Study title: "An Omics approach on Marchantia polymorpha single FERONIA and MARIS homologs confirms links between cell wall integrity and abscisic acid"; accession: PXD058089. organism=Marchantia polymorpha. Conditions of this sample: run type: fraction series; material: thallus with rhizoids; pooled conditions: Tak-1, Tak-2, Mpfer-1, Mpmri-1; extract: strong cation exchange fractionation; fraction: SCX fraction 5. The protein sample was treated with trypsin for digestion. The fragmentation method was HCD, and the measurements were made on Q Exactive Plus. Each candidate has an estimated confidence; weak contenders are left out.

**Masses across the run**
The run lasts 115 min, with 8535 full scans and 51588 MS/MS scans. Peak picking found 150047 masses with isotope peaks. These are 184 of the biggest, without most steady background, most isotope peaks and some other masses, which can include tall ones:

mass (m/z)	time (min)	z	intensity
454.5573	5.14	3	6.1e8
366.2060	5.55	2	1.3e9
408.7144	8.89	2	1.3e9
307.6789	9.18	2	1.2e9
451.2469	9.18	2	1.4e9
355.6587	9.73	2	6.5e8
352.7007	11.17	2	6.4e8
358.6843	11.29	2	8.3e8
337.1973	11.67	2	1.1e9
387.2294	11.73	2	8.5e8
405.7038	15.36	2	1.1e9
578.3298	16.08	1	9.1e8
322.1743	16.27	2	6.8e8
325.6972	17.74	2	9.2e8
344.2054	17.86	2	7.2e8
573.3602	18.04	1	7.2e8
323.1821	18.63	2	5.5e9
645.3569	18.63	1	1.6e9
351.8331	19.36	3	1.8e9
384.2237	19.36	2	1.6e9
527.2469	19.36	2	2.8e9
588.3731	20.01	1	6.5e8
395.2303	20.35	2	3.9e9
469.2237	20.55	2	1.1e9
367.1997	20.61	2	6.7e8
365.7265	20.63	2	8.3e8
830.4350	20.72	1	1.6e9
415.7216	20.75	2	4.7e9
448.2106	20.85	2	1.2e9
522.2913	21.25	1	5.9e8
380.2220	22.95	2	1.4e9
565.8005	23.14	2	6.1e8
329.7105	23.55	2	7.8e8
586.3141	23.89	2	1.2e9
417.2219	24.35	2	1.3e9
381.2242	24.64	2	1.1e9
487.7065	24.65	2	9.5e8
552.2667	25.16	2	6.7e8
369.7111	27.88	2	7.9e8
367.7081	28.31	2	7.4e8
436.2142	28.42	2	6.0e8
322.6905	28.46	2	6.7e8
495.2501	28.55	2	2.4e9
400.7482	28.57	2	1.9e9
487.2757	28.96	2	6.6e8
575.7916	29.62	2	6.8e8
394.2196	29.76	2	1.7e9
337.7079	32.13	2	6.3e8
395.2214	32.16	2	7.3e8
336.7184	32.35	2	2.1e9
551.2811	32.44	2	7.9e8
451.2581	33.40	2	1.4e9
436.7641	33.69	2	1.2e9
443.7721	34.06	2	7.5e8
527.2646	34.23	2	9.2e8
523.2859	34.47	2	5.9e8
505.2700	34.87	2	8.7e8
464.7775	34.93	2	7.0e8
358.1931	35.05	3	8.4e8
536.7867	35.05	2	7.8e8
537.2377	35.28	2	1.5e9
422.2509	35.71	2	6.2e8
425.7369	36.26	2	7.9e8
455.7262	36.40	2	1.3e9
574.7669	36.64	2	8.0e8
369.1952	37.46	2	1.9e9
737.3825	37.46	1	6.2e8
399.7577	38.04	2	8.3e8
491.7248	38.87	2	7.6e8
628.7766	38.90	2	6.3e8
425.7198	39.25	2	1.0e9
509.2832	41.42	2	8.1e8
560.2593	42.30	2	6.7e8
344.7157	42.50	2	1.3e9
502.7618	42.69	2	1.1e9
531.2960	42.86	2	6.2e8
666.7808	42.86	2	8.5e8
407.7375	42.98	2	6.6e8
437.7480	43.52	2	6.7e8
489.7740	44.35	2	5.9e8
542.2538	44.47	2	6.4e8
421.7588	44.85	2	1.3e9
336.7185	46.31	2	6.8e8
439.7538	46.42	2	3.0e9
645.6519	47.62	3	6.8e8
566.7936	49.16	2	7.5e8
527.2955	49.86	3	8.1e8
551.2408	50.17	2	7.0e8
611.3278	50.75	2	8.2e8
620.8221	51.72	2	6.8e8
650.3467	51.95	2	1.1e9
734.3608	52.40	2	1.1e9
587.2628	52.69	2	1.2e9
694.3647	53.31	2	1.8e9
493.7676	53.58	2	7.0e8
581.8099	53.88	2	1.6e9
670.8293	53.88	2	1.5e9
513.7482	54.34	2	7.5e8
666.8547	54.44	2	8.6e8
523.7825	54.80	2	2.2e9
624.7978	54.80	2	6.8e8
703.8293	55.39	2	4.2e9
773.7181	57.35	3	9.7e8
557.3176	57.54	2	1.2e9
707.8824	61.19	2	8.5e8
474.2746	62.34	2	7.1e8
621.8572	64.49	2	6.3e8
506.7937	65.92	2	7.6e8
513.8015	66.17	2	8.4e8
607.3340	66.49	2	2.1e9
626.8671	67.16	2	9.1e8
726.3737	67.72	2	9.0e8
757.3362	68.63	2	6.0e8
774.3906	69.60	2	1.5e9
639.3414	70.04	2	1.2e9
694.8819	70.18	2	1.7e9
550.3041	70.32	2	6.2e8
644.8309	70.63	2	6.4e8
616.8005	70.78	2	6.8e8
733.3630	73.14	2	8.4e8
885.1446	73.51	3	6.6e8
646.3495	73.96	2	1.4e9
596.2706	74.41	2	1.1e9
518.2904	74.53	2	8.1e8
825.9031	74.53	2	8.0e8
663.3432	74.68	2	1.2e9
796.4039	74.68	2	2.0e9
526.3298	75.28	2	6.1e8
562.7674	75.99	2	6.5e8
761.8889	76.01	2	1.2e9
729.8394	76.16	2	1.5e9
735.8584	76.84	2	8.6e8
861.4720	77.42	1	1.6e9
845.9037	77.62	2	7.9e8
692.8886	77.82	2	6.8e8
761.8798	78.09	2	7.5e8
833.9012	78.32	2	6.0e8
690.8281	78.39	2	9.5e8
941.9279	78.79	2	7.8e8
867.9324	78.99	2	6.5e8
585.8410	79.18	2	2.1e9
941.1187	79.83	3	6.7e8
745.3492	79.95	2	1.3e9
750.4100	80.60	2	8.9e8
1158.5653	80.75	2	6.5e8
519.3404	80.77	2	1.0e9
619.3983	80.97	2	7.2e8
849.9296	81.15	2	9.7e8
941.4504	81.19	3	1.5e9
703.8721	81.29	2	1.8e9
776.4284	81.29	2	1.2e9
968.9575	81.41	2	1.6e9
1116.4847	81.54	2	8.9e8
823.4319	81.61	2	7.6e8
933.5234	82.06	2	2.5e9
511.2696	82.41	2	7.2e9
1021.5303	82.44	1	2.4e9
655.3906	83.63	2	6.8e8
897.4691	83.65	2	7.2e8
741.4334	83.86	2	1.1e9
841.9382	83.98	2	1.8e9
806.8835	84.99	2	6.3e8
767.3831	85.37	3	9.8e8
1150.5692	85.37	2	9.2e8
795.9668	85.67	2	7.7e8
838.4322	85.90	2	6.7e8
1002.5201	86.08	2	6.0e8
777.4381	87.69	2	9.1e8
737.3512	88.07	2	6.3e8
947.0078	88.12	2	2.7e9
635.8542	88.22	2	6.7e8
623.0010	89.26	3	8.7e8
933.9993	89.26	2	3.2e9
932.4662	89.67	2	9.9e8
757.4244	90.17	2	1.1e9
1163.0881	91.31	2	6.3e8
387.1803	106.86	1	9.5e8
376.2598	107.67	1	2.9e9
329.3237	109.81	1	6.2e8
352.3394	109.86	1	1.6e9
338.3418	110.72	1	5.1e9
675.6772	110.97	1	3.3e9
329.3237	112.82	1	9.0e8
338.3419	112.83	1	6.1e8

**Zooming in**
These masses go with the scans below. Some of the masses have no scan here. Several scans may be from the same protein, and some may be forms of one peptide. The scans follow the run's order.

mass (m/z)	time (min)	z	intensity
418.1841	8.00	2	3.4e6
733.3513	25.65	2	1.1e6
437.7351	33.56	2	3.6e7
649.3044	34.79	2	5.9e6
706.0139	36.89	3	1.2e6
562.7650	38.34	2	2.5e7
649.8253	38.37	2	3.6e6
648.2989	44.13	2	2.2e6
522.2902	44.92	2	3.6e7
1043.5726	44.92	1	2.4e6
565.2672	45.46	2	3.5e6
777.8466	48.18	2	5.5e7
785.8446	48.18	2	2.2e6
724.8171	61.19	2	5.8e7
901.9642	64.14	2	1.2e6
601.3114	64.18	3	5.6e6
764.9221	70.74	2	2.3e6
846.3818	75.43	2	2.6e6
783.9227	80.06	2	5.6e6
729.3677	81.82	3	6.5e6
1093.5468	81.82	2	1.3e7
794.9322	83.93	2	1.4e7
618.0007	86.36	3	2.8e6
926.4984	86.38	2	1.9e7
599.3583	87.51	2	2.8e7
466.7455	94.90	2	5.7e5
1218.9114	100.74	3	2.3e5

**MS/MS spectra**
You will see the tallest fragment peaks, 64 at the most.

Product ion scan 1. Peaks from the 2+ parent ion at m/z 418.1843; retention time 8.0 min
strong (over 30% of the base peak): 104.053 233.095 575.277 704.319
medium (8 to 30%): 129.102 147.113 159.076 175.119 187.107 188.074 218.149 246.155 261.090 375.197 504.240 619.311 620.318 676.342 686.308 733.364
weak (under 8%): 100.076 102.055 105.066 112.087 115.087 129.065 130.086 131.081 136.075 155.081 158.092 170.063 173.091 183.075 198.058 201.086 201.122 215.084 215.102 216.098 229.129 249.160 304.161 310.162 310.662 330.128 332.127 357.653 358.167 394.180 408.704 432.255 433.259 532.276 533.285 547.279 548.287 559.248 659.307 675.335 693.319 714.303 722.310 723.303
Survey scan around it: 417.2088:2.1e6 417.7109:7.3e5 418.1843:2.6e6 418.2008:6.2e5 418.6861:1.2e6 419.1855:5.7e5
Annotation: {"102.055": "imm(E)", "104.053": "imm(M)", "112.087": "imm(R-NH3)", "158.092": "y1-NH3", "173.091": "int. EA-CO", "175.119": "y1", "183.075": "int. EA-H2O", "201.086": "int. EA", "229.129": "y2-NH3", "233.095": "a2", "246.155": "y2", "261.090": "b2", "330.128": "int. EAE", "332.127": "b3", "358.167": "y3-NH3", "375.197": "y3", "504.240": "y4", "575.277": "y5", "686.308": "y6-H2O", "704.319": "y6"}
Best match: MEAEEAR
Probability: 0.99
From: Uncharacterized protein (AXG93_3911s1270, A0A176W4Q3)

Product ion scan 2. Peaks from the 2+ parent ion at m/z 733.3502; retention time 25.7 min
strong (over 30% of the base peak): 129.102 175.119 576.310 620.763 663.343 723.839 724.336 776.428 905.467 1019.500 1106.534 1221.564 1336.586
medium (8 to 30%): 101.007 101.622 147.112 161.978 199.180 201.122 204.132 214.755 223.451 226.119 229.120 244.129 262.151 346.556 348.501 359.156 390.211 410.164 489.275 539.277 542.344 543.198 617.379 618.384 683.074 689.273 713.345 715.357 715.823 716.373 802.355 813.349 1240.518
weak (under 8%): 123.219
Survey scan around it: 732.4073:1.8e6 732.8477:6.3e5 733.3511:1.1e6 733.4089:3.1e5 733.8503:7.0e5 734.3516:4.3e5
Annotation: {"175.119": "y1", "201.122": "int. LS", "226.119": "b2-H2O", "244.129": "b2", "262.151": "y2", "359.156": "b3", "390.211": "y3", "489.275": "y4", "543.198": "b5-NH3", "576.310": "y5", "663.343": "y6", "689.273": "b6", "723.839": "precursor-H2O^2+", "724.336": "precursor-NH3^2+", "776.428": "y7", "802.355": "b7", "905.467": "y8", "1019.500": "y9", "1106.534": "y10", "1221.564": "y11", "1336.586": "y12"}
Best match: KDDSNELSSVQSR at M+1
Probability: 0.99
From: mitogen-activated protein kinase (AXG93_2852s1230, A0A176WKL4)

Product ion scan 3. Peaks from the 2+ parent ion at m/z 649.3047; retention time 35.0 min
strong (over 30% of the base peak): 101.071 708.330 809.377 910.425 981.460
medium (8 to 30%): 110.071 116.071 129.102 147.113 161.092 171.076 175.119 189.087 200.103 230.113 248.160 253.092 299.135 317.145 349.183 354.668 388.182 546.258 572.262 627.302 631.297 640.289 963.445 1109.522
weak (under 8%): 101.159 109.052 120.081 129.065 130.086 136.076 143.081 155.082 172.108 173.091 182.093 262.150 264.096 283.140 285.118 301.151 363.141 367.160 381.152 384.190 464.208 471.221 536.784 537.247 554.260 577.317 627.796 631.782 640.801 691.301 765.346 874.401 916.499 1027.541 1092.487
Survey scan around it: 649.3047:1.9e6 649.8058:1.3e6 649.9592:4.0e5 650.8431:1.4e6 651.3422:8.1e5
Annotation: {"101.071": "imm(Q)", "120.081": "imm(F)", "155.082": "int. AT-H2O", "161.092": "a2", "171.076": "b2-H2O", "172.108": "int. QA-CO", "173.091": "int. AT", "175.119": "y1", "189.087": "b2", "200.103": "int. QA", "230.113": "int. TQ", "262.150": "y2", "283.140": "int. TQA-H2O", "299.135": "b3-H2O", "301.151": "int. TQA", "317.145": "b3", "349.183": "y3", "354.668": "y6^2+", "388.182": "b4", "464.208": "y4", "471.221": "b5-H2O", "546.258": "y10-H2O^2+", "572.262": "b6-H2O", "691.301": "y6-NH3", "708.330": "y6", "809.377": "y7", "910.425": "y8", "963.445": "y9-H2O", "981.460": "y9", "1092.487": "y10-NH3", "1109.522": "y10"}
Best match: STQATTPFDSSR
Probability: 0.99
From: Uncharacterized protein (AXG93_3911s1270, A0A176W4Q3)

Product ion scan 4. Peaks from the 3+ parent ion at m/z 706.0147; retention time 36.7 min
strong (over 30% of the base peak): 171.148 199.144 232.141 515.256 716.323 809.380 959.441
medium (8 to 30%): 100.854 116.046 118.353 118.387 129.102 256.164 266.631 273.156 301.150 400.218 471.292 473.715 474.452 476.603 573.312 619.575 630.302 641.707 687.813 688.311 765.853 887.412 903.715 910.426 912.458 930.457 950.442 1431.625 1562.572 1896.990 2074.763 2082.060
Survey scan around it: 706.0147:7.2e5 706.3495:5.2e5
Annotation: {"171.148": "a2", "199.144": "b2", "232.141": "y2", "256.164": "b3", "301.150": "int. VGSG", "400.218": "b5", "515.256": "y5", "630.302": "y14^2+", "687.813": "y15^2+", "688.311": "y15^2+ M+1", "716.323": "y16^2+", "765.853": "y17^2+", "809.380": "y18^2+", "887.412": "y20^2+", "912.458": "y9-H2O", "930.457": "y9", "950.442": "y22-H2O^2+", "959.441": "y22^2+", "1431.625": "y16"}
Best match: VVGSGVSVGN[Deamidated]GGGSAGTKEPADGR
Probability: 0.98
From: mitogen-activated protein kinase (AXG93_2852s1230, A0A176WKL4)

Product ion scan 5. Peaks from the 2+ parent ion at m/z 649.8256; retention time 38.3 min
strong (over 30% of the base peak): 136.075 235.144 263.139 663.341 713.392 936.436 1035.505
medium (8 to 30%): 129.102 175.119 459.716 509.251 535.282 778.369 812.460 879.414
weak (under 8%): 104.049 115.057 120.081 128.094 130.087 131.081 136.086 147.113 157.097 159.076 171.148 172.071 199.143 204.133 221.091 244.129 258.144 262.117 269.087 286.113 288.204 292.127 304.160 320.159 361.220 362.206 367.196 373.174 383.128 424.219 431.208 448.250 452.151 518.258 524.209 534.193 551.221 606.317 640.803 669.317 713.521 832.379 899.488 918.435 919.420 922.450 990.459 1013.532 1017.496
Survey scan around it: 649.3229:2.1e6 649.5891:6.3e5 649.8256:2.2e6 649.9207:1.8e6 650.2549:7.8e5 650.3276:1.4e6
Annotation: {"172.071": "b2", "175.119": "y1", "269.087": "b3-NH3", "286.113": "b3", "304.160": "y2", "383.128": "b4-NH3", "713.392": "y6", "812.460": "y7", "899.488": "y8", "1013.532": "y9"}
Best match: NGNNSVPQALER
Probability: 0.90
From: mitogen-activated protein kinase (AXG93_2852s1230, A0A176WKL4)
Apparently also in the isolation window: YVVGTDGASSSVR (2+), giving b2 263.139, y3 361.220, b3 362.206, y4 448.250, y5 535.282, y6 606.317, y7 663.341, y8 778.369, y9 879.414, y10 936.436, y11 1035.505

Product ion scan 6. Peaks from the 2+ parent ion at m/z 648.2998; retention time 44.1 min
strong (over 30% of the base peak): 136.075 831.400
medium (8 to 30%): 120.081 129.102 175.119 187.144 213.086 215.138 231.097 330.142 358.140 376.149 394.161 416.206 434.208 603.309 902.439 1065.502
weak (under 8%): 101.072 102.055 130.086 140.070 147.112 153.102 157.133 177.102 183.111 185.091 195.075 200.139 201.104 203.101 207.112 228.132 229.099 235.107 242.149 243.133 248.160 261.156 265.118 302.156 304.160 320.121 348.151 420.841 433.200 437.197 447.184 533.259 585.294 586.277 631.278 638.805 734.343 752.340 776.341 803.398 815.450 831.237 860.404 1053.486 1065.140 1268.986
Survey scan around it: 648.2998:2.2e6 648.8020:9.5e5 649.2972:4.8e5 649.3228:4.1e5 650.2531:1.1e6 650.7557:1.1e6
Annotation: {"102.055": "a1", "136.075": "imm(Y)", "175.119": "y1", "201.104": "int. PM-CO", "203.101": "a2", "207.112": "int. YA-CO", "213.086": "b2-H2O", "229.099": "int. PM", "231.097": "b2", "235.107": "int. YA", "265.118": "int. TY", "302.156": "y5^2+", "304.160": "y2", "376.149": "b3-H2O", "394.161": "b3", "416.206": "y7^2+", "447.184": "b4-H2O", "533.259": "y9^2+", "585.294": "y5-H2O", "586.277": "y5-NH3", "603.309": "y5", "734.343": "y6", "831.400": "y7", "902.439": "y8", "1065.502": "y9"}
Best match: ETYAPMPTTER
Probability: 0.99
From: Anaphase-promoting complex subunit 4 WD40 domain-containing protein (AXG93_4448s1090, A0A176VCS9)

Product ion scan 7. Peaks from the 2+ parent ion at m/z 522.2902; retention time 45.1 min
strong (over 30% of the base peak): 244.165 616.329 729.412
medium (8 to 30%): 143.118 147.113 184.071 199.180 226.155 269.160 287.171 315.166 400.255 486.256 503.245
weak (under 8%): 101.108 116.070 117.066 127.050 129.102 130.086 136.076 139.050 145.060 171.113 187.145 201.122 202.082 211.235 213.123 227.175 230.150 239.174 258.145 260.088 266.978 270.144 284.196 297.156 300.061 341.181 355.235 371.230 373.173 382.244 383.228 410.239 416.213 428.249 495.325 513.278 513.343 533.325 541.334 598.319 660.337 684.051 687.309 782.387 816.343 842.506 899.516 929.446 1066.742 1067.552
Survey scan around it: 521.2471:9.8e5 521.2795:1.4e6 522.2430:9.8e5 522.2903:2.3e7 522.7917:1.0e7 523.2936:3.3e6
Annotation: {"101.108": "imm(K)", "117.066": "a2", "127.050": "b2-H2O", "129.102": "y1-H2O", "130.086": "y1-NH3", "143.118": "int. GI-CO", "145.060": "b2", "147.113": "y1", "171.113": "int. GI", "184.071": "b3-H2O", "199.180": "int. IL-CO", "201.122": "int. IS", "202.082": "b3", "226.155": "y2-H2O", "227.175": "int. IL", "244.165": "y2", "258.145": "int. SGI", "260.088": "int. SGD", "284.196": "int. GIL", "287.171": "a4", "297.156": "b4-H2O", "315.166": "b4", "341.181": "y3-H2O", "371.230": "int. SGIL", "373.173": "int. ISGD", "400.255": "a5", "410.239": "b5-H2O", "416.213": "y4", "428.249": "b5", "503.245": "y5", "541.334": "b6", "598.319": "y6-H2O", "616.329": "y6", "729.412": "y7", "899.516": "y9"}
Best match: GSGILISGDPK
Probability: 0.99
From: Anaphase-promoting complex subunit 4 WD40 domain-containing protein (AXG93_4448s1090, A0A176VCS9)

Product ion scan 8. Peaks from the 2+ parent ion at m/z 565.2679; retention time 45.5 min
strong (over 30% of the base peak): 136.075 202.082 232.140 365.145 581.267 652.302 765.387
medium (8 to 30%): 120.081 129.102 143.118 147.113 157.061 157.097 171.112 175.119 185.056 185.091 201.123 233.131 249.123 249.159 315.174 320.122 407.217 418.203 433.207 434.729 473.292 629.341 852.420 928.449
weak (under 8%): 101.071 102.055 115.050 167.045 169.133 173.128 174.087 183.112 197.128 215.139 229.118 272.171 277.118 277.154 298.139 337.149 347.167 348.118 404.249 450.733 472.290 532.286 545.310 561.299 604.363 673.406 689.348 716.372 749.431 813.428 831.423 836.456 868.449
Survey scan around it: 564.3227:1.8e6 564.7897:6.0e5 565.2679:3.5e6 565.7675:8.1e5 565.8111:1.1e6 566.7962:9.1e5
Annotation: {"136.075": "imm(Y)", "174.087": "a2", "175.119": "y1", "185.056": "b2-NH3", "202.082": "b2", "232.140": "y2", "249.159": "int. YI-CO", "277.154": "int. YI", "337.149": "a3", "347.167": "y3", "348.118": "b3-NH3", "365.145": "b3", "418.203": "y4", "581.267": "y5", "652.302": "y6", "765.387": "y7", "928.449": "y8"}
Best match: SNYIAYAN[Deamidated]GR
Probability: 0.99
From: Anaphase-promoting complex subunit 4 WD40 domain-containing protein (AXG93_4448s1090, A0A176VCS9)

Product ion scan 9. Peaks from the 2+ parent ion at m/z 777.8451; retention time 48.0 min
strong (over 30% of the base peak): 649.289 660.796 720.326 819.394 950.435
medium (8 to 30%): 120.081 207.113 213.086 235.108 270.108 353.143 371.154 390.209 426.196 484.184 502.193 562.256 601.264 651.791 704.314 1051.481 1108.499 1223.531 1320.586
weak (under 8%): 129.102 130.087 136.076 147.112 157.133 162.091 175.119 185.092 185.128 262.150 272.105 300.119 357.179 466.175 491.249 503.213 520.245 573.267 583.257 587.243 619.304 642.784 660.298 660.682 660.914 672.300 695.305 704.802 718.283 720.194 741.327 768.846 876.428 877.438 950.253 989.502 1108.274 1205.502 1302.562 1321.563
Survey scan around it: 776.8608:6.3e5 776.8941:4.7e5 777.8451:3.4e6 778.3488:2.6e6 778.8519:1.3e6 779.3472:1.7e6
Annotation: {"120.081": "imm(F)", "175.119": "y1", "185.092": "int. SP", "207.113": "a2", "213.086": "int. PD", "235.108": "b2", "262.150": "y2", "270.108": "int. PDG", "300.119": "int. SPD", "371.154": "int. PDGT", "390.209": "y3", "502.193": "int. PDGTM", "562.256": "y5", "587.243": "b6-H2O", "601.264": "int. PDGTMV", "649.289": "y6", "651.791": "y13-H2O^2+", "660.796": "y13^2+", "695.305": "y14-H2O^2+", "704.314": "y14^2+", "718.283": "b7-H2O", "720.326": "y7", "768.846": "precursor-H2O^2+", "819.394": "y8", "950.435": "y9", "1051.481": "y10", "1108.499": "y11", "1223.531": "y12", "1302.562": "y13-H2O", "1320.586": "y13"}
Best match: FSPDGTMVASGDQSR
Probability: 0.99
From: Anaphase-promoting complex subunit 4 WD40 domain-containing protein (AXG93_4448s1090, A0A176VCS9)

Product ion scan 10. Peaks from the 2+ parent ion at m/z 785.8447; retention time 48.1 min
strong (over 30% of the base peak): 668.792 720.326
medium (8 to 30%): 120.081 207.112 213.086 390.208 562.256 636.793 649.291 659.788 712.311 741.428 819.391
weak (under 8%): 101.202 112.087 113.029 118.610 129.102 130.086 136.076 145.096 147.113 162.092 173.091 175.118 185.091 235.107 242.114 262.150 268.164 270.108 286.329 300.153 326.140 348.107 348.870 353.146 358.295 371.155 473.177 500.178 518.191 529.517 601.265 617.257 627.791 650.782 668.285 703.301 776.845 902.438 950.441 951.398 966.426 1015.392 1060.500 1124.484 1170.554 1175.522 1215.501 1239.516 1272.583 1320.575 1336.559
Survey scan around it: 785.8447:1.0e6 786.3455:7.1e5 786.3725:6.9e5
Against scan 9, the neutral mass is about 16.00 Da heavier. Recurring here: scan 9's b2, y1, y2, y3, y5, y6, y7 and y8. Shifted by that mass, divided by the ion's charge: that scan's y9 to 966.426, y11 to 1124.484, y12 to 1239.516, y13 to 1336.559, y13^2+ to 668.792.
Annotation: {"112.087": "imm(R-NH3)", "120.081": "imm(F)", "175.118": "y1", "185.091": "int. SP", "207.112": "a2", "213.086": "int. PD", "235.107": "b2", "262.150": "y2", "270.108": "int. PDG", "371.155": "int. PDGT", "390.208": "y3", "518.191": "int. PDGTM[Oxidation]", "562.256": "y5", "617.257": "int. PDGTM[Oxidation]V", "636.793": "y13-CH4SO^2+", "649.291": "y6", "659.788": "y13-H2O^2+", "668.792": "y13^2+", "703.301": "y7-NH3", "712.311": "y14^2+", "720.326": "y7", "776.845": "precursor-H2O^2+", "819.391": "y8", "966.426": "y9", "1060.500": "y11-CH4SO", "1124.484": "y11", "1175.522": "y12-CH4SO", "1239.516": "y12", "1272.583": "y13-CH4SO", "1336.559": "y13"}
Best match: FSPDGTM[Oxidation]VASGDQSR
Probability: 0.99
From: Anaphase-promoting complex subunit 4 WD40 domain-containing protein (AXG93_4448s1090, A0A176VCS9)

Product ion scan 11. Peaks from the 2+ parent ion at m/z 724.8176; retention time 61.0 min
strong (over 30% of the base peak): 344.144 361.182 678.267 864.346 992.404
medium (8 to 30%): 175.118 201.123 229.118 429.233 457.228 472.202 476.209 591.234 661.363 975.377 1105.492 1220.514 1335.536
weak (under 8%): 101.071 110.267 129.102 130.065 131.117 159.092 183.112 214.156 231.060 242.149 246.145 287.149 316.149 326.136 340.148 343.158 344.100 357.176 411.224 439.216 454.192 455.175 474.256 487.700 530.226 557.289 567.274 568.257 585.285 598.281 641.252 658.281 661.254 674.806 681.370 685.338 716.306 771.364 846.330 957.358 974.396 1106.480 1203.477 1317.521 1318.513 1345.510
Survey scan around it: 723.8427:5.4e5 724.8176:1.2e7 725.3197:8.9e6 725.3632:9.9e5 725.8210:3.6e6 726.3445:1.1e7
Annotation: {"101.071": "imm(Q)", "159.092": "imm(W)", "175.118": "y1", "201.123": "a2", "214.156": "int. LQ-CO", "229.118": "b2", "231.060": "int. DD", "242.149": "int. LQ", "316.149": "a3", "326.136": "b3-H2O", "344.144": "b3", "357.176": "int. DLQ", "361.182": "y3", "429.233": "a4", "439.216": "b4-H2O", "457.228": "b4", "472.202": "int. DDLQ", "476.209": "y4", "487.700": "y8-H2O^2+", "557.289": "a5", "567.274": "b5-H2O", "568.257": "b5-NH3", "585.285": "b5", "591.234": "y5", "678.267": "y6", "716.306": "precursor-NH3^2+", "771.364": "b6", "846.330": "y7-H2O", "864.346": "y7", "974.396": "y8-H2O", "975.377": "y8-NH3", "992.404": "y8", "1105.492": "y9", "1203.477": "y10-NH3", "1220.514": "y10", "1317.521": "y11-H2O", "1318.513": "y11-NH3", "1335.536": "y11"}
Best match: IDDLQWSDDGER
Probability: 0.99
From: Anaphase-promoting complex subunit 4 WD40 domain-containing protein (AXG93_4448s1090, A0A176VCS9)

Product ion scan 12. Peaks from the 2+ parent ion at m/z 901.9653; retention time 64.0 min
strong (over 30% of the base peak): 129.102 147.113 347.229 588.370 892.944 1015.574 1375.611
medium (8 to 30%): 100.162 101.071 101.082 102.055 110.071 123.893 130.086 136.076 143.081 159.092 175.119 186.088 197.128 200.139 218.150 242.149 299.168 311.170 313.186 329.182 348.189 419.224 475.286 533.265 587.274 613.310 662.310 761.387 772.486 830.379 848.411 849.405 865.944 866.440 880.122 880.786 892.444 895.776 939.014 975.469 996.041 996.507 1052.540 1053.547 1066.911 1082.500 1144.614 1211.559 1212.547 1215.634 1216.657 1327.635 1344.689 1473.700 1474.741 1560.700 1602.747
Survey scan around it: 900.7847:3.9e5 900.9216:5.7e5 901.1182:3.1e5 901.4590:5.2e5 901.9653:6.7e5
Annotation: {"101.071": "imm(Q)", "102.055": "imm(E)", "129.102": "y1-H2O", "130.086": "y1-NH3", "147.113": "y1", "200.139": "b2", "311.170": "b3-H2O", "329.182": "b3", "347.229": "y3", "475.286": "y4", "587.274": "b5", "588.370": "y5", "772.486": "y7", "865.944": "y15^2+", "866.440": "y15^2+ M+1", "892.444": "precursor-H2O^2+", "892.944": "precursor-NH3^2+", "1015.574": "y9", "1144.614": "y10", "1327.635": "b12", "1344.689": "y12"}
Best match: AKEEEAENEALLQSLK at M+1
Probability: 0.99
From: Uncharacterized protein (AXG93_3911s1270, A0A176W4Q3)

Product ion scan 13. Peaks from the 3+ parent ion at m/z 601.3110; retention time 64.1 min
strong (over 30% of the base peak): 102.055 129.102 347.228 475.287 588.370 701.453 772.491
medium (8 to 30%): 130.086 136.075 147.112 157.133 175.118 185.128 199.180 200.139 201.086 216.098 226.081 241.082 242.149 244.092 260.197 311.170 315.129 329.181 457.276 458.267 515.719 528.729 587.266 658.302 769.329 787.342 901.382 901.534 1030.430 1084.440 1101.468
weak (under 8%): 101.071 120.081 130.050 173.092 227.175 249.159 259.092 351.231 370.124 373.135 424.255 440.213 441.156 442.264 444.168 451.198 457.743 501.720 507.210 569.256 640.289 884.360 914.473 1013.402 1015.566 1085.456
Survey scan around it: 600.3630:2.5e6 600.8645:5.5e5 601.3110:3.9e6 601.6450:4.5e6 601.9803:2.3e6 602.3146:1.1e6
Annotation: {"101.071": "imm(Q)", "102.055": "imm(E)", "129.102": "y1-H2O", "130.086": "y1-NH3", "147.112": "y1", "157.133": "int. AL-CO", "173.092": "int. EA-CO", "185.128": "int. AL", "199.180": "int. LL-CO", "200.139": "b2", "201.086": "int. EA", "216.098": "int. QS", "226.081": "int. EN-H2O", "227.175": "int. LL", "241.082": "int. EE-H2O", "242.149": "int. LQ", "244.092": "int. EN", "259.092": "int. EE", "260.197": "y2", "311.170": "b3-H2O", "315.129": "int. AEN", "329.181": "b3", "347.228": "y3", "351.231": "y6^2+", "373.135": "int. ENE", "440.213": "b4-H2O", "442.264": "y8-H2O^2+", "444.168": "int. EAEN", "451.198": "b8^2+", "457.276": "y4-H2O", "475.287": "y4", "507.210": "b9-NH3^2+", "515.719": "b9^2+", "569.256": "b5-H2O", "587.266": "b5", "588.370": "y5", "640.289": "b6-H2O", "658.302": "b6", "701.453": "y6", "769.329": "b7-H2O", "772.491": "y7", "787.342": "b7", "884.360": "b8-NH3", "901.382": "b8", "901.534": "y8", "1013.402": "b9-NH3", "1015.566": "y9", "1030.430": "b9", "1084.440": "b10-NH3", "1101.468": "b10"}
Best match: AKEEEAENEALLQSLK
Probability: 0.99
From: Uncharacterized protein (AXG93_3911s1270, A0A176W4Q3)

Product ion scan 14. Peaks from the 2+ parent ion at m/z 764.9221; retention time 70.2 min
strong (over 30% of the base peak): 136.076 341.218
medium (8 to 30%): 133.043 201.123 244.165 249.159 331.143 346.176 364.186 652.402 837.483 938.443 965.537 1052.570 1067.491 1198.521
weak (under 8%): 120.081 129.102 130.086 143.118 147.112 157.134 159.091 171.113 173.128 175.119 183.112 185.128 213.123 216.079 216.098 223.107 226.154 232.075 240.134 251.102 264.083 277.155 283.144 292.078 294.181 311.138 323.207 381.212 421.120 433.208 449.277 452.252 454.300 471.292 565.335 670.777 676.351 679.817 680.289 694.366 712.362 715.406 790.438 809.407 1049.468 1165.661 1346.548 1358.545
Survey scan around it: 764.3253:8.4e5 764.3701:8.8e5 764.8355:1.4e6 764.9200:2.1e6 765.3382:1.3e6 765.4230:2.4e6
Annotation: {"129.102": "y1-H2O", "130.086": "y1-NH3", "136.076": "imm(Y)", "147.112": "y1", "173.128": "a2", "183.112": "b2-H2O", "201.123": "b2", "216.098": "int. SQ", "223.107": "int. SY-CO", "226.154": "y2-H2O", "244.165": "y2", "249.159": "int. YL-CO", "251.102": "int. SY", "277.155": "int. YL", "323.207": "y3-H2O", "341.218": "y3", "346.176": "b3-H2O", "364.186": "b3", "454.300": "y4", "652.402": "y6", "837.483": "y8", "965.537": "y9", "1052.570": "y10", "1165.661": "y11"}
Best match: LSYLSQANPTLPPK
Probability: 0.99
From: Anaphase-promoting complex subunit 4 WD40 domain-containing protein (AXG93_4448s1090, A0A176VCS9)

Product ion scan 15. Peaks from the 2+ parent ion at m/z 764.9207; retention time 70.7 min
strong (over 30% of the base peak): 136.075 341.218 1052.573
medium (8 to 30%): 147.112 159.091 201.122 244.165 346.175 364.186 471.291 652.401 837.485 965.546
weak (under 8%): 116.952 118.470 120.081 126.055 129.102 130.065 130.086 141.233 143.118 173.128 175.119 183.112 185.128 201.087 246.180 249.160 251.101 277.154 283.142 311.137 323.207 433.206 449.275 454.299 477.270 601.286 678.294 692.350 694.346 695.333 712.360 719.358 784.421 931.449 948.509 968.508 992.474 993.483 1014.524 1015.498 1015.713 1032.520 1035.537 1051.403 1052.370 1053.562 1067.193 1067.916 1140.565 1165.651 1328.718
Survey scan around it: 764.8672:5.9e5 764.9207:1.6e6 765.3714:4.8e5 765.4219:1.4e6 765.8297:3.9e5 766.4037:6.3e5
The same precursor as scan 14. Shared peaks include scan 14's y2, y3, y4, y6, y8, y9, y10 and y11.
Annotation: {"129.102": "y1-H2O", "130.086": "y1-NH3", "136.075": "imm(Y)", "147.112": "y1", "173.128": "a2", "183.112": "b2-H2O", "201.122": "b2", "244.165": "y2", "249.160": "int. YL-CO", "251.101": "int. SY", "277.154": "int. YL", "283.142": "int. ANP", "323.207": "y3-H2O", "341.218": "y3", "346.175": "b3-H2O", "364.186": "b3", "449.275": "a4", "454.299": "y4", "477.270": "b4", "652.401": "y6", "837.485": "y8", "948.509": "y9-NH3", "965.546": "y9", "1035.537": "y10-NH3", "1052.573": "y10", "1165.651": "y11", "1328.718": "y12"}
Best match: LSYLSQANPTLPPK
Probability: 0.99
From: Anaphase-promoting complex subunit 4 WD40 domain-containing protein (AXG93_4448s1090, A0A176VCS9)

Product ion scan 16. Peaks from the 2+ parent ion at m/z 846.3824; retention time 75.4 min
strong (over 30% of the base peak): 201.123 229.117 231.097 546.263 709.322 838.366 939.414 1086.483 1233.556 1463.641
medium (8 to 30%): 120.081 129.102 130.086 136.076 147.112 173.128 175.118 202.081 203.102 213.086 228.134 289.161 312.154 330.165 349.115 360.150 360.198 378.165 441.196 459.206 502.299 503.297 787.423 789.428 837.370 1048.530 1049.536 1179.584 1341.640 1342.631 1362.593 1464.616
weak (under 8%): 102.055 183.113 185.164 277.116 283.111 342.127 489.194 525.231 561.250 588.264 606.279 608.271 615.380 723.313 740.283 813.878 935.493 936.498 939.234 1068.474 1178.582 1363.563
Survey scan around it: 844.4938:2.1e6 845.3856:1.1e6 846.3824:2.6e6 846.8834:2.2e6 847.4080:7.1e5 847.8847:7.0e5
Annotation: {"102.055": "imm(E)", "120.081": "imm(F)", "136.076": "imm(Y)", "175.118": "y1", "201.123": "a2", "203.102": "int. ET-CO", "213.086": "int. ET-H2O", "229.117": "b2", "231.097": "int. ET", "277.116": "int. EF", "289.161": "y2", "312.154": "b3-H2O", "330.165": "b3", "360.198": "y3", "378.165": "int. TEF", "441.196": "b4-H2O", "459.206": "b4", "525.231": "int. TEFF", "546.263": "y5", "588.264": "b5-H2O", "606.279": "b5", "608.271": "y10-H2O^2+", "709.322": "y6", "723.313": "y12-H2O^2+", "837.370": "precursor-H2O^2+", "838.366": "y7", "939.414": "y8", "1068.474": "y9-H2O", "1086.483": "y9", "1233.556": "y10", "1362.593": "y11", "1463.641": "y12"}
Best match: VETEFFTEYGEANR
Probability: 0.99
From: mitogen-activated protein kinase (AXG93_2852s1230, A0A176WKL4)

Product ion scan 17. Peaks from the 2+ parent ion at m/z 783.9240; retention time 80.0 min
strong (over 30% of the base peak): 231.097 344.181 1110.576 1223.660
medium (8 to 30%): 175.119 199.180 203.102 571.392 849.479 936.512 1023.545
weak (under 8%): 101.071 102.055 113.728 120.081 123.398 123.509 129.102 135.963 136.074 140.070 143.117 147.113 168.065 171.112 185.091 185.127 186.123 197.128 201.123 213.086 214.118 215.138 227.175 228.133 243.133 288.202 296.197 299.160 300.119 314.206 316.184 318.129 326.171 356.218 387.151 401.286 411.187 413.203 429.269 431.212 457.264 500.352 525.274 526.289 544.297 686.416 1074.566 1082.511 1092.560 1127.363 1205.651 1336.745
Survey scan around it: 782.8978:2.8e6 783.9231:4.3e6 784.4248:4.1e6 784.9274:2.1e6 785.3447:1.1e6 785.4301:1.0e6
Annotation: {"102.055": "imm(E)", "136.074": "imm(Y)", "143.117": "int. AV-CO", "171.112": "int. AV", "175.119": "y1", "199.180": "int. II-CO", "201.123": "int. IS", "203.102": "a2", "213.086": "b2-H2O", "215.138": "int. EI-CO", "227.175": "int. II", "231.097": "b2", "243.133": "int. EI", "288.202": "y2", "296.197": "int. IIS-H2O", "314.206": "int. IIS", "316.184": "a3", "326.171": "b3-H2O", "344.181": "b3", "356.218": "int. EII", "401.286": "y3", "429.269": "a4", "457.264": "b4", "500.352": "y4", "526.289": "b5-H2O", "544.297": "b5", "571.392": "y5", "686.416": "y6", "849.479": "y7", "936.512": "y8", "1023.545": "y9", "1092.560": "y10-H2O", "1110.576": "y10", "1205.651": "y11-H2O", "1223.660": "y11", "1336.745": "y12"}
Best match: TEIISSSYDAVIIR
Probability: 0.99
From: Anaphase-promoting complex subunit 4 WD40 domain-containing protein (AXG93_4448s1090, A0A176VCS9)

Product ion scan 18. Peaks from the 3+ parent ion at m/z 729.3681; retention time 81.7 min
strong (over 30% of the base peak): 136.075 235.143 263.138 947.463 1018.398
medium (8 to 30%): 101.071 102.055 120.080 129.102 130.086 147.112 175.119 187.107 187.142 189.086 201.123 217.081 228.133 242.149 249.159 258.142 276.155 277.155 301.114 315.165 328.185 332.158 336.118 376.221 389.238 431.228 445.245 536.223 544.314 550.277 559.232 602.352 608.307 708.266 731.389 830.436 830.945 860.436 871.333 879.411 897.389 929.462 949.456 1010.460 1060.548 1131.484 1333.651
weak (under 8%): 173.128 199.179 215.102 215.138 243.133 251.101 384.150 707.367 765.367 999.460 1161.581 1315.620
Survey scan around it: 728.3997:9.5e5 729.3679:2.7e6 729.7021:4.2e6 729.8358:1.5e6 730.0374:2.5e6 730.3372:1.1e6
Annotation: {"101.071": "imm(Q)", "102.055": "imm(E)", "129.102": "y1-H2O", "130.086": "y1-NH3", "136.075": "imm(Y)", "147.112": "y1", "173.128": "int. LS-CO", "187.107": "int. SV", "187.142": "int. TL-CO", "189.086": "int. DT-CO", "201.123": "int. LS", "215.138": "int. TL", "217.081": "int. DT", "228.133": "int. VQ", "235.143": "a2", "243.133": "int. LE", "249.159": "int. YI-CO", "251.101": "int. YS", "258.142": "y2-H2O", "263.138": "b2", "276.155": "y2", "277.155": "int. YI", "301.114": "int. QGD", "315.165": "int. SVQ", "376.221": "b3", "389.238": "y3", "602.352": "y5", "608.307": "b5-H2O", "707.367": "b6-H2O", "731.389": "y6", "860.436": "y7", "929.462": "y8-H2O", "947.463": "y8", "1060.548": "y9", "1333.651": "y12"}
Best match: VYIYSVQGDTLSEENVLEK
Probability: 0.99
From: Anaphase-promoting complex subunit 4 WD40 domain-containing protein (AXG93_4448s1090, A0A176VCS9)

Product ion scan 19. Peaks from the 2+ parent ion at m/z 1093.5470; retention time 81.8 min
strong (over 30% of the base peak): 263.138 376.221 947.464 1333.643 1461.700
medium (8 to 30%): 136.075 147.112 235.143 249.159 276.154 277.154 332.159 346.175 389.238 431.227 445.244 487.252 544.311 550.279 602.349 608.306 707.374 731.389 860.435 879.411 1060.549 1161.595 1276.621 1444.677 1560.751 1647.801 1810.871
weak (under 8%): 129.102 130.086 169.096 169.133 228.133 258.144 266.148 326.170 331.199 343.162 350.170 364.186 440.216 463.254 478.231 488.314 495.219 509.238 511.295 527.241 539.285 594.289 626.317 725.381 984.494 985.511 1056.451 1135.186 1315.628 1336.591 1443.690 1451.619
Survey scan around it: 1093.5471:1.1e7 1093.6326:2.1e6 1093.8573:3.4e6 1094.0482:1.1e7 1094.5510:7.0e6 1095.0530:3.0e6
The same neutral mass as scan 18, at another charge and at about the same time. The peaks in common include that scan's y2, y3, y5, y6, y7, y8, y9 and y12.
Annotation: {"129.102": "y1-H2O", "130.086": "y1-NH3", "136.075": "imm(Y)", "147.112": "y1", "228.133": "int. VQ", "235.143": "a2", "249.159": "int. YI-CO", "258.144": "y2-H2O", "263.138": "b2", "276.154": "y2", "277.154": "int. YI", "332.159": "int. YSV-H2O", "343.162": "int. ENV", "346.175": "int. IYS-H2O", "350.170": "int. YSV", "364.186": "int. IYS", "376.221": "b3", "389.238": "y3", "440.216": "int. YIY", "463.254": "int. IYSV", "478.231": "int. YSVQ", "539.285": "b4", "602.349": "y5", "608.306": "b5-H2O", "626.317": "b5", "707.374": "b6-H2O", "725.381": "b6", "731.389": "y6", "860.435": "y7", "947.464": "y8", "1060.549": "y9", "1161.595": "y10", "1276.621": "y11", "1315.628": "y12-H2O", "1333.643": "y12", "1443.690": "y13-H2O", "1444.677": "y13-NH3", "1461.700": "y13", "1647.801": "y15", "1810.871": "y16"}
Best match: VYIYSVQGDTLSEENVLEK
Probability: 0.99
From: Anaphase-promoting complex subunit 4 WD40 domain-containing protein (AXG93_4448s1090, A0A176VCS9)

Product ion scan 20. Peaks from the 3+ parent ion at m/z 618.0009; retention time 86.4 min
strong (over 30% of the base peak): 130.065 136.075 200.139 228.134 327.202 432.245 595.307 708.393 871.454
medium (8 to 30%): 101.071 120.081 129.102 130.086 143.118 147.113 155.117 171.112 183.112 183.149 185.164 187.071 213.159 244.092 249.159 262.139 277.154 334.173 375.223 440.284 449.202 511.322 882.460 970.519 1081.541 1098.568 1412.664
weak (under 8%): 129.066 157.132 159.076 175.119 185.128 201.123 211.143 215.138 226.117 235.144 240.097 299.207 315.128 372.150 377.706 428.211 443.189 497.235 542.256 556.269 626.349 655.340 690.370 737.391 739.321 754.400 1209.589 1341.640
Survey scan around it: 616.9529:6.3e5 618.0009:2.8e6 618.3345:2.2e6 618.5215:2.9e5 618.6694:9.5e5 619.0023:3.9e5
Annotation: {"101.071": "imm(Q)", "129.102": "y1-H2O", "130.086": "y1-NH3", "136.075": "imm(Y)", "143.118": "int. GL-CO", "147.113": "y1", "157.132": "int. IA-CO", "159.076": "int. AD-CO", "171.112": "int. GL", "185.128": "int. IA", "185.164": "int. LV-CO", "187.071": "int. AD", "200.139": "a2", "213.159": "int. LV", "228.134": "b2", "244.092": "int. DQ", "249.159": "int. YL-CO", "262.139": "y2", "277.154": "int. YL", "299.207": "a3", "315.128": "int. ADQ", "327.202": "b3", "334.173": "int. LYG", "372.150": "int. DQQ", "375.223": "y3", "428.211": "int. IADQ", "432.245": "y4", "440.284": "b4", "443.189": "int. ADQQ", "449.202": "int. YGLD", "497.235": "int. YLYG", "511.322": "b5", "595.307": "y5", "626.349": "b6", "708.393": "y6", "754.400": "b7", "871.454": "y7", "882.460": "b8", "970.519": "y8"}
Best match: NLVIADQQVYLYGLDK
Probability: 0.99
From: Anaphase-promoting complex subunit 4 WD40 domain-containing protein (AXG93_4448s1090, A0A176VCS9)

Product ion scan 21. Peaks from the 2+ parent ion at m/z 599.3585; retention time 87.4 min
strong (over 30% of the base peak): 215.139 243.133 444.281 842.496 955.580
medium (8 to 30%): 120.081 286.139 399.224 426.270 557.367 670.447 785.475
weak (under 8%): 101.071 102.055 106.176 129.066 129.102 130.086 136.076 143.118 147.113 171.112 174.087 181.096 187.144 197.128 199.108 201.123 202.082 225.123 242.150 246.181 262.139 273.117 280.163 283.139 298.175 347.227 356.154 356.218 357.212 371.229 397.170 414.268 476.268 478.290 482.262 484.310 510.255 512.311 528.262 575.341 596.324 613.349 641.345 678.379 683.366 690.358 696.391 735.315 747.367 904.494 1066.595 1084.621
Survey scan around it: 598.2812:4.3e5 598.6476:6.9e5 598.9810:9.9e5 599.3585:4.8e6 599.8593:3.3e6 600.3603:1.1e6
Annotation: {"102.055": "imm(E)", "129.102": "y1-H2O", "130.086": "y1-NH3", "143.118": "int. IG-CO", "147.113": "y1", "171.112": "int. IG", "181.096": "int. PT-H2O", "199.108": "int. PT", "201.123": "int. TV", "215.139": "a2", "225.123": "b2-H2O", "243.133": "b2", "246.181": "y2", "280.163": "int. PTV-H2O", "286.139": "int. IGD", "298.175": "int. PTV", "347.227": "y3", "356.218": "b3", "399.224": "int. IGDL", "426.270": "y4-H2O", "444.281": "y4", "478.290": "y9^2+", "510.255": "b5-H2O", "528.262": "b5", "557.367": "y5", "641.345": "b6", "670.447": "y6", "785.475": "y7", "842.496": "y8", "955.580": "y9", "1084.621": "y10"}
Best match: LEIGDLLPTVK
Probability: 0.99
From: Anaphase-promoting complex subunit 4 WD40 domain-containing protein (AXG93_4448s1090, A0A176VCS9)
Apparently also in the isolation window: NSATIQFQTLDVTLDK (3+), giving b2 202.082, y2 262.139, b3 273.117, y4 476.268, y5 575.341, y8 904.494

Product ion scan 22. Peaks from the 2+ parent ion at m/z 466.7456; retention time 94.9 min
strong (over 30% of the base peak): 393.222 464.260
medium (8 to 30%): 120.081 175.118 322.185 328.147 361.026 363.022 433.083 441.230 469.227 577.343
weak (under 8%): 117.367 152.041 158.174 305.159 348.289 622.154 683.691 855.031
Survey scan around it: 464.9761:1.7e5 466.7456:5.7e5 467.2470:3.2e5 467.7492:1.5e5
Annotation: {"120.081": "imm(F)", "175.118": "y1", "305.159": "y2-NH3", "322.185": "y2", "393.222": "y3", "441.230": "a4", "464.260": "y4", "469.227": "b4"}
Best match: EPIEAAFR
Probability: 0.95
From: Uncharacterized protein (AXG93_3911s1270, A0A176W4Q3)

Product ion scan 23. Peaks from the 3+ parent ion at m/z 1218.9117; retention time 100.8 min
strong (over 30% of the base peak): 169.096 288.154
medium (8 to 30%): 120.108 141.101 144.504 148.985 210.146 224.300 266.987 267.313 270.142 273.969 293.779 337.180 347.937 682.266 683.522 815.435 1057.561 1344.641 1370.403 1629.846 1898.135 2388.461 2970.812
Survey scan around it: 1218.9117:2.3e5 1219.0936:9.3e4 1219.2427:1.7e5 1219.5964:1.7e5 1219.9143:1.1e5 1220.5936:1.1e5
Annotation: none made
Best match: no peptide assigned

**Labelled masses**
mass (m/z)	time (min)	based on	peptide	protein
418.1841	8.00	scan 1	MEAEEAR	Uncharacterized protein (A0A176W4Q3)
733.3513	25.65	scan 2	KDDSNELSSVQSR at M+1	mitogen-activated protein kinase (A0A176WKL4)
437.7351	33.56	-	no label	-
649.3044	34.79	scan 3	STQATTPFDSSR	Uncharacterized protein (A0A176W4Q3)
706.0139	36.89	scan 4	VVGSGVSVGN[Deamidated]GGGSAGTKEPADGR	mitogen-activated protein kinase (A0A176WKL4)
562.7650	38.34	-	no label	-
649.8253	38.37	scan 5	NGNNSVPQALER	mitogen-activated protein kinase (A0A176WKL4)
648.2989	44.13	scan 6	ETYAPMPTTER	Anaphase-promoting complex subunit 4 WD40 domain-containing protein (A0A176VCS9)
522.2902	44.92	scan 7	GSGILISGDPK	Anaphase-promoting complex subunit 4 WD40 domain-containing protein (A0A176VCS9)
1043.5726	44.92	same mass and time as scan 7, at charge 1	GSGILISGDPK	Anaphase-promoting complex subunit 4 WD40 domain-containing protein (A0A176VCS9)
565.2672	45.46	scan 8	SNYIAYAN[Deamidated]GR	Anaphase-promoting complex subunit 4 WD40 domain-containing protein (A0A176VCS9)
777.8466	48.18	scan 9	FSPDGTMVASGDQSR	Anaphase-promoting complex subunit 4 WD40 domain-containing protein (A0A176VCS9)
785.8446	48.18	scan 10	FSPDGTM[Oxidation]VASGDQSR	Anaphase-promoting complex subunit 4 WD40 domain-containing protein (A0A176VCS9)
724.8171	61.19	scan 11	IDDLQWSDDGER	Anaphase-promoting complex subunit 4 WD40 domain-containing protein (A0A176VCS9)
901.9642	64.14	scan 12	AKEEEAENEALLQSLK at M+1	Uncharacterized protein (A0A176W4Q3)
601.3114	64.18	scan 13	AKEEEAENEALLQSLK	Uncharacterized protein (A0A176W4Q3)
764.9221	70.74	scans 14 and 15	LSYLSQANPTLPPK	Anaphase-promoting complex subunit 4 WD40 domain-containing protein (A0A176VCS9)
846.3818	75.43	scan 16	VETEFFTEYGEANR	mitogen-activated protein kinase (A0A176WKL4)
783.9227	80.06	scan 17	TEIISSSYDAVIIR	Anaphase-promoting complex subunit 4 WD40 domain-containing protein (A0A176VCS9)
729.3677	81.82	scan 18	VYIYSVQGDTLSEENVLEK	Anaphase-promoting complex subunit 4 WD40 domain-containing protein (A0A176VCS9)
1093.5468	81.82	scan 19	VYIYSVQGDTLSEENVLEK	Anaphase-promoting complex subunit 4 WD40 domain-containing protein (A0A176VCS9)
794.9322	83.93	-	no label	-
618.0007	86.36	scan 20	NLVIADQQVYLYGLDK	Anaphase-promoting complex subunit 4 WD40 domain-containing protein (A0A176VCS9)
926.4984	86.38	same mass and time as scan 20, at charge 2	NLVIADQQVYLYGLDK	Anaphase-promoting complex subunit 4 WD40 domain-containing protein (A0A176VCS9)
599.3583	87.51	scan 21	LEIGDLLPTVK	Anaphase-promoting complex subunit 4 WD40 domain-containing protein (A0A176VCS9)
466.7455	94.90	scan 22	EPIEAAFR	Uncharacterized protein (A0A176W4Q3)
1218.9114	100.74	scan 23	no label	-

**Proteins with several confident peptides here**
- Scans 1, 3, 12, 13 and 22: 4 peptides of Uncharacterized protein (AXG93_3911s1270, A0A176W4Q3). These scans cover residues 168-179, 211-226, 376-382 and 642-649 of its 669 residues.
- Scans 2, 4, 5 and 16: 4 peptides of mitogen-activated protein kinase (AXG93_2852s1230, A0A176WKL4). These scans cover residues 233-246, 632-643, 721-744 and 780-792 of its 812 residues.
- Scans 6, 7, 8, 9, 10, 11, 14, 15, 17, 18, 19, 20 and 21: 10 peptides of Anaphase-promoting complex subunit 4 WD40 domain-containing protein (AXG93_4448s1090, A0A176VCS9). These scans cover residues 6-37, 103-114, 339-352, 373-386, 397-423, 508-526 and 536-550 of its 645 residues.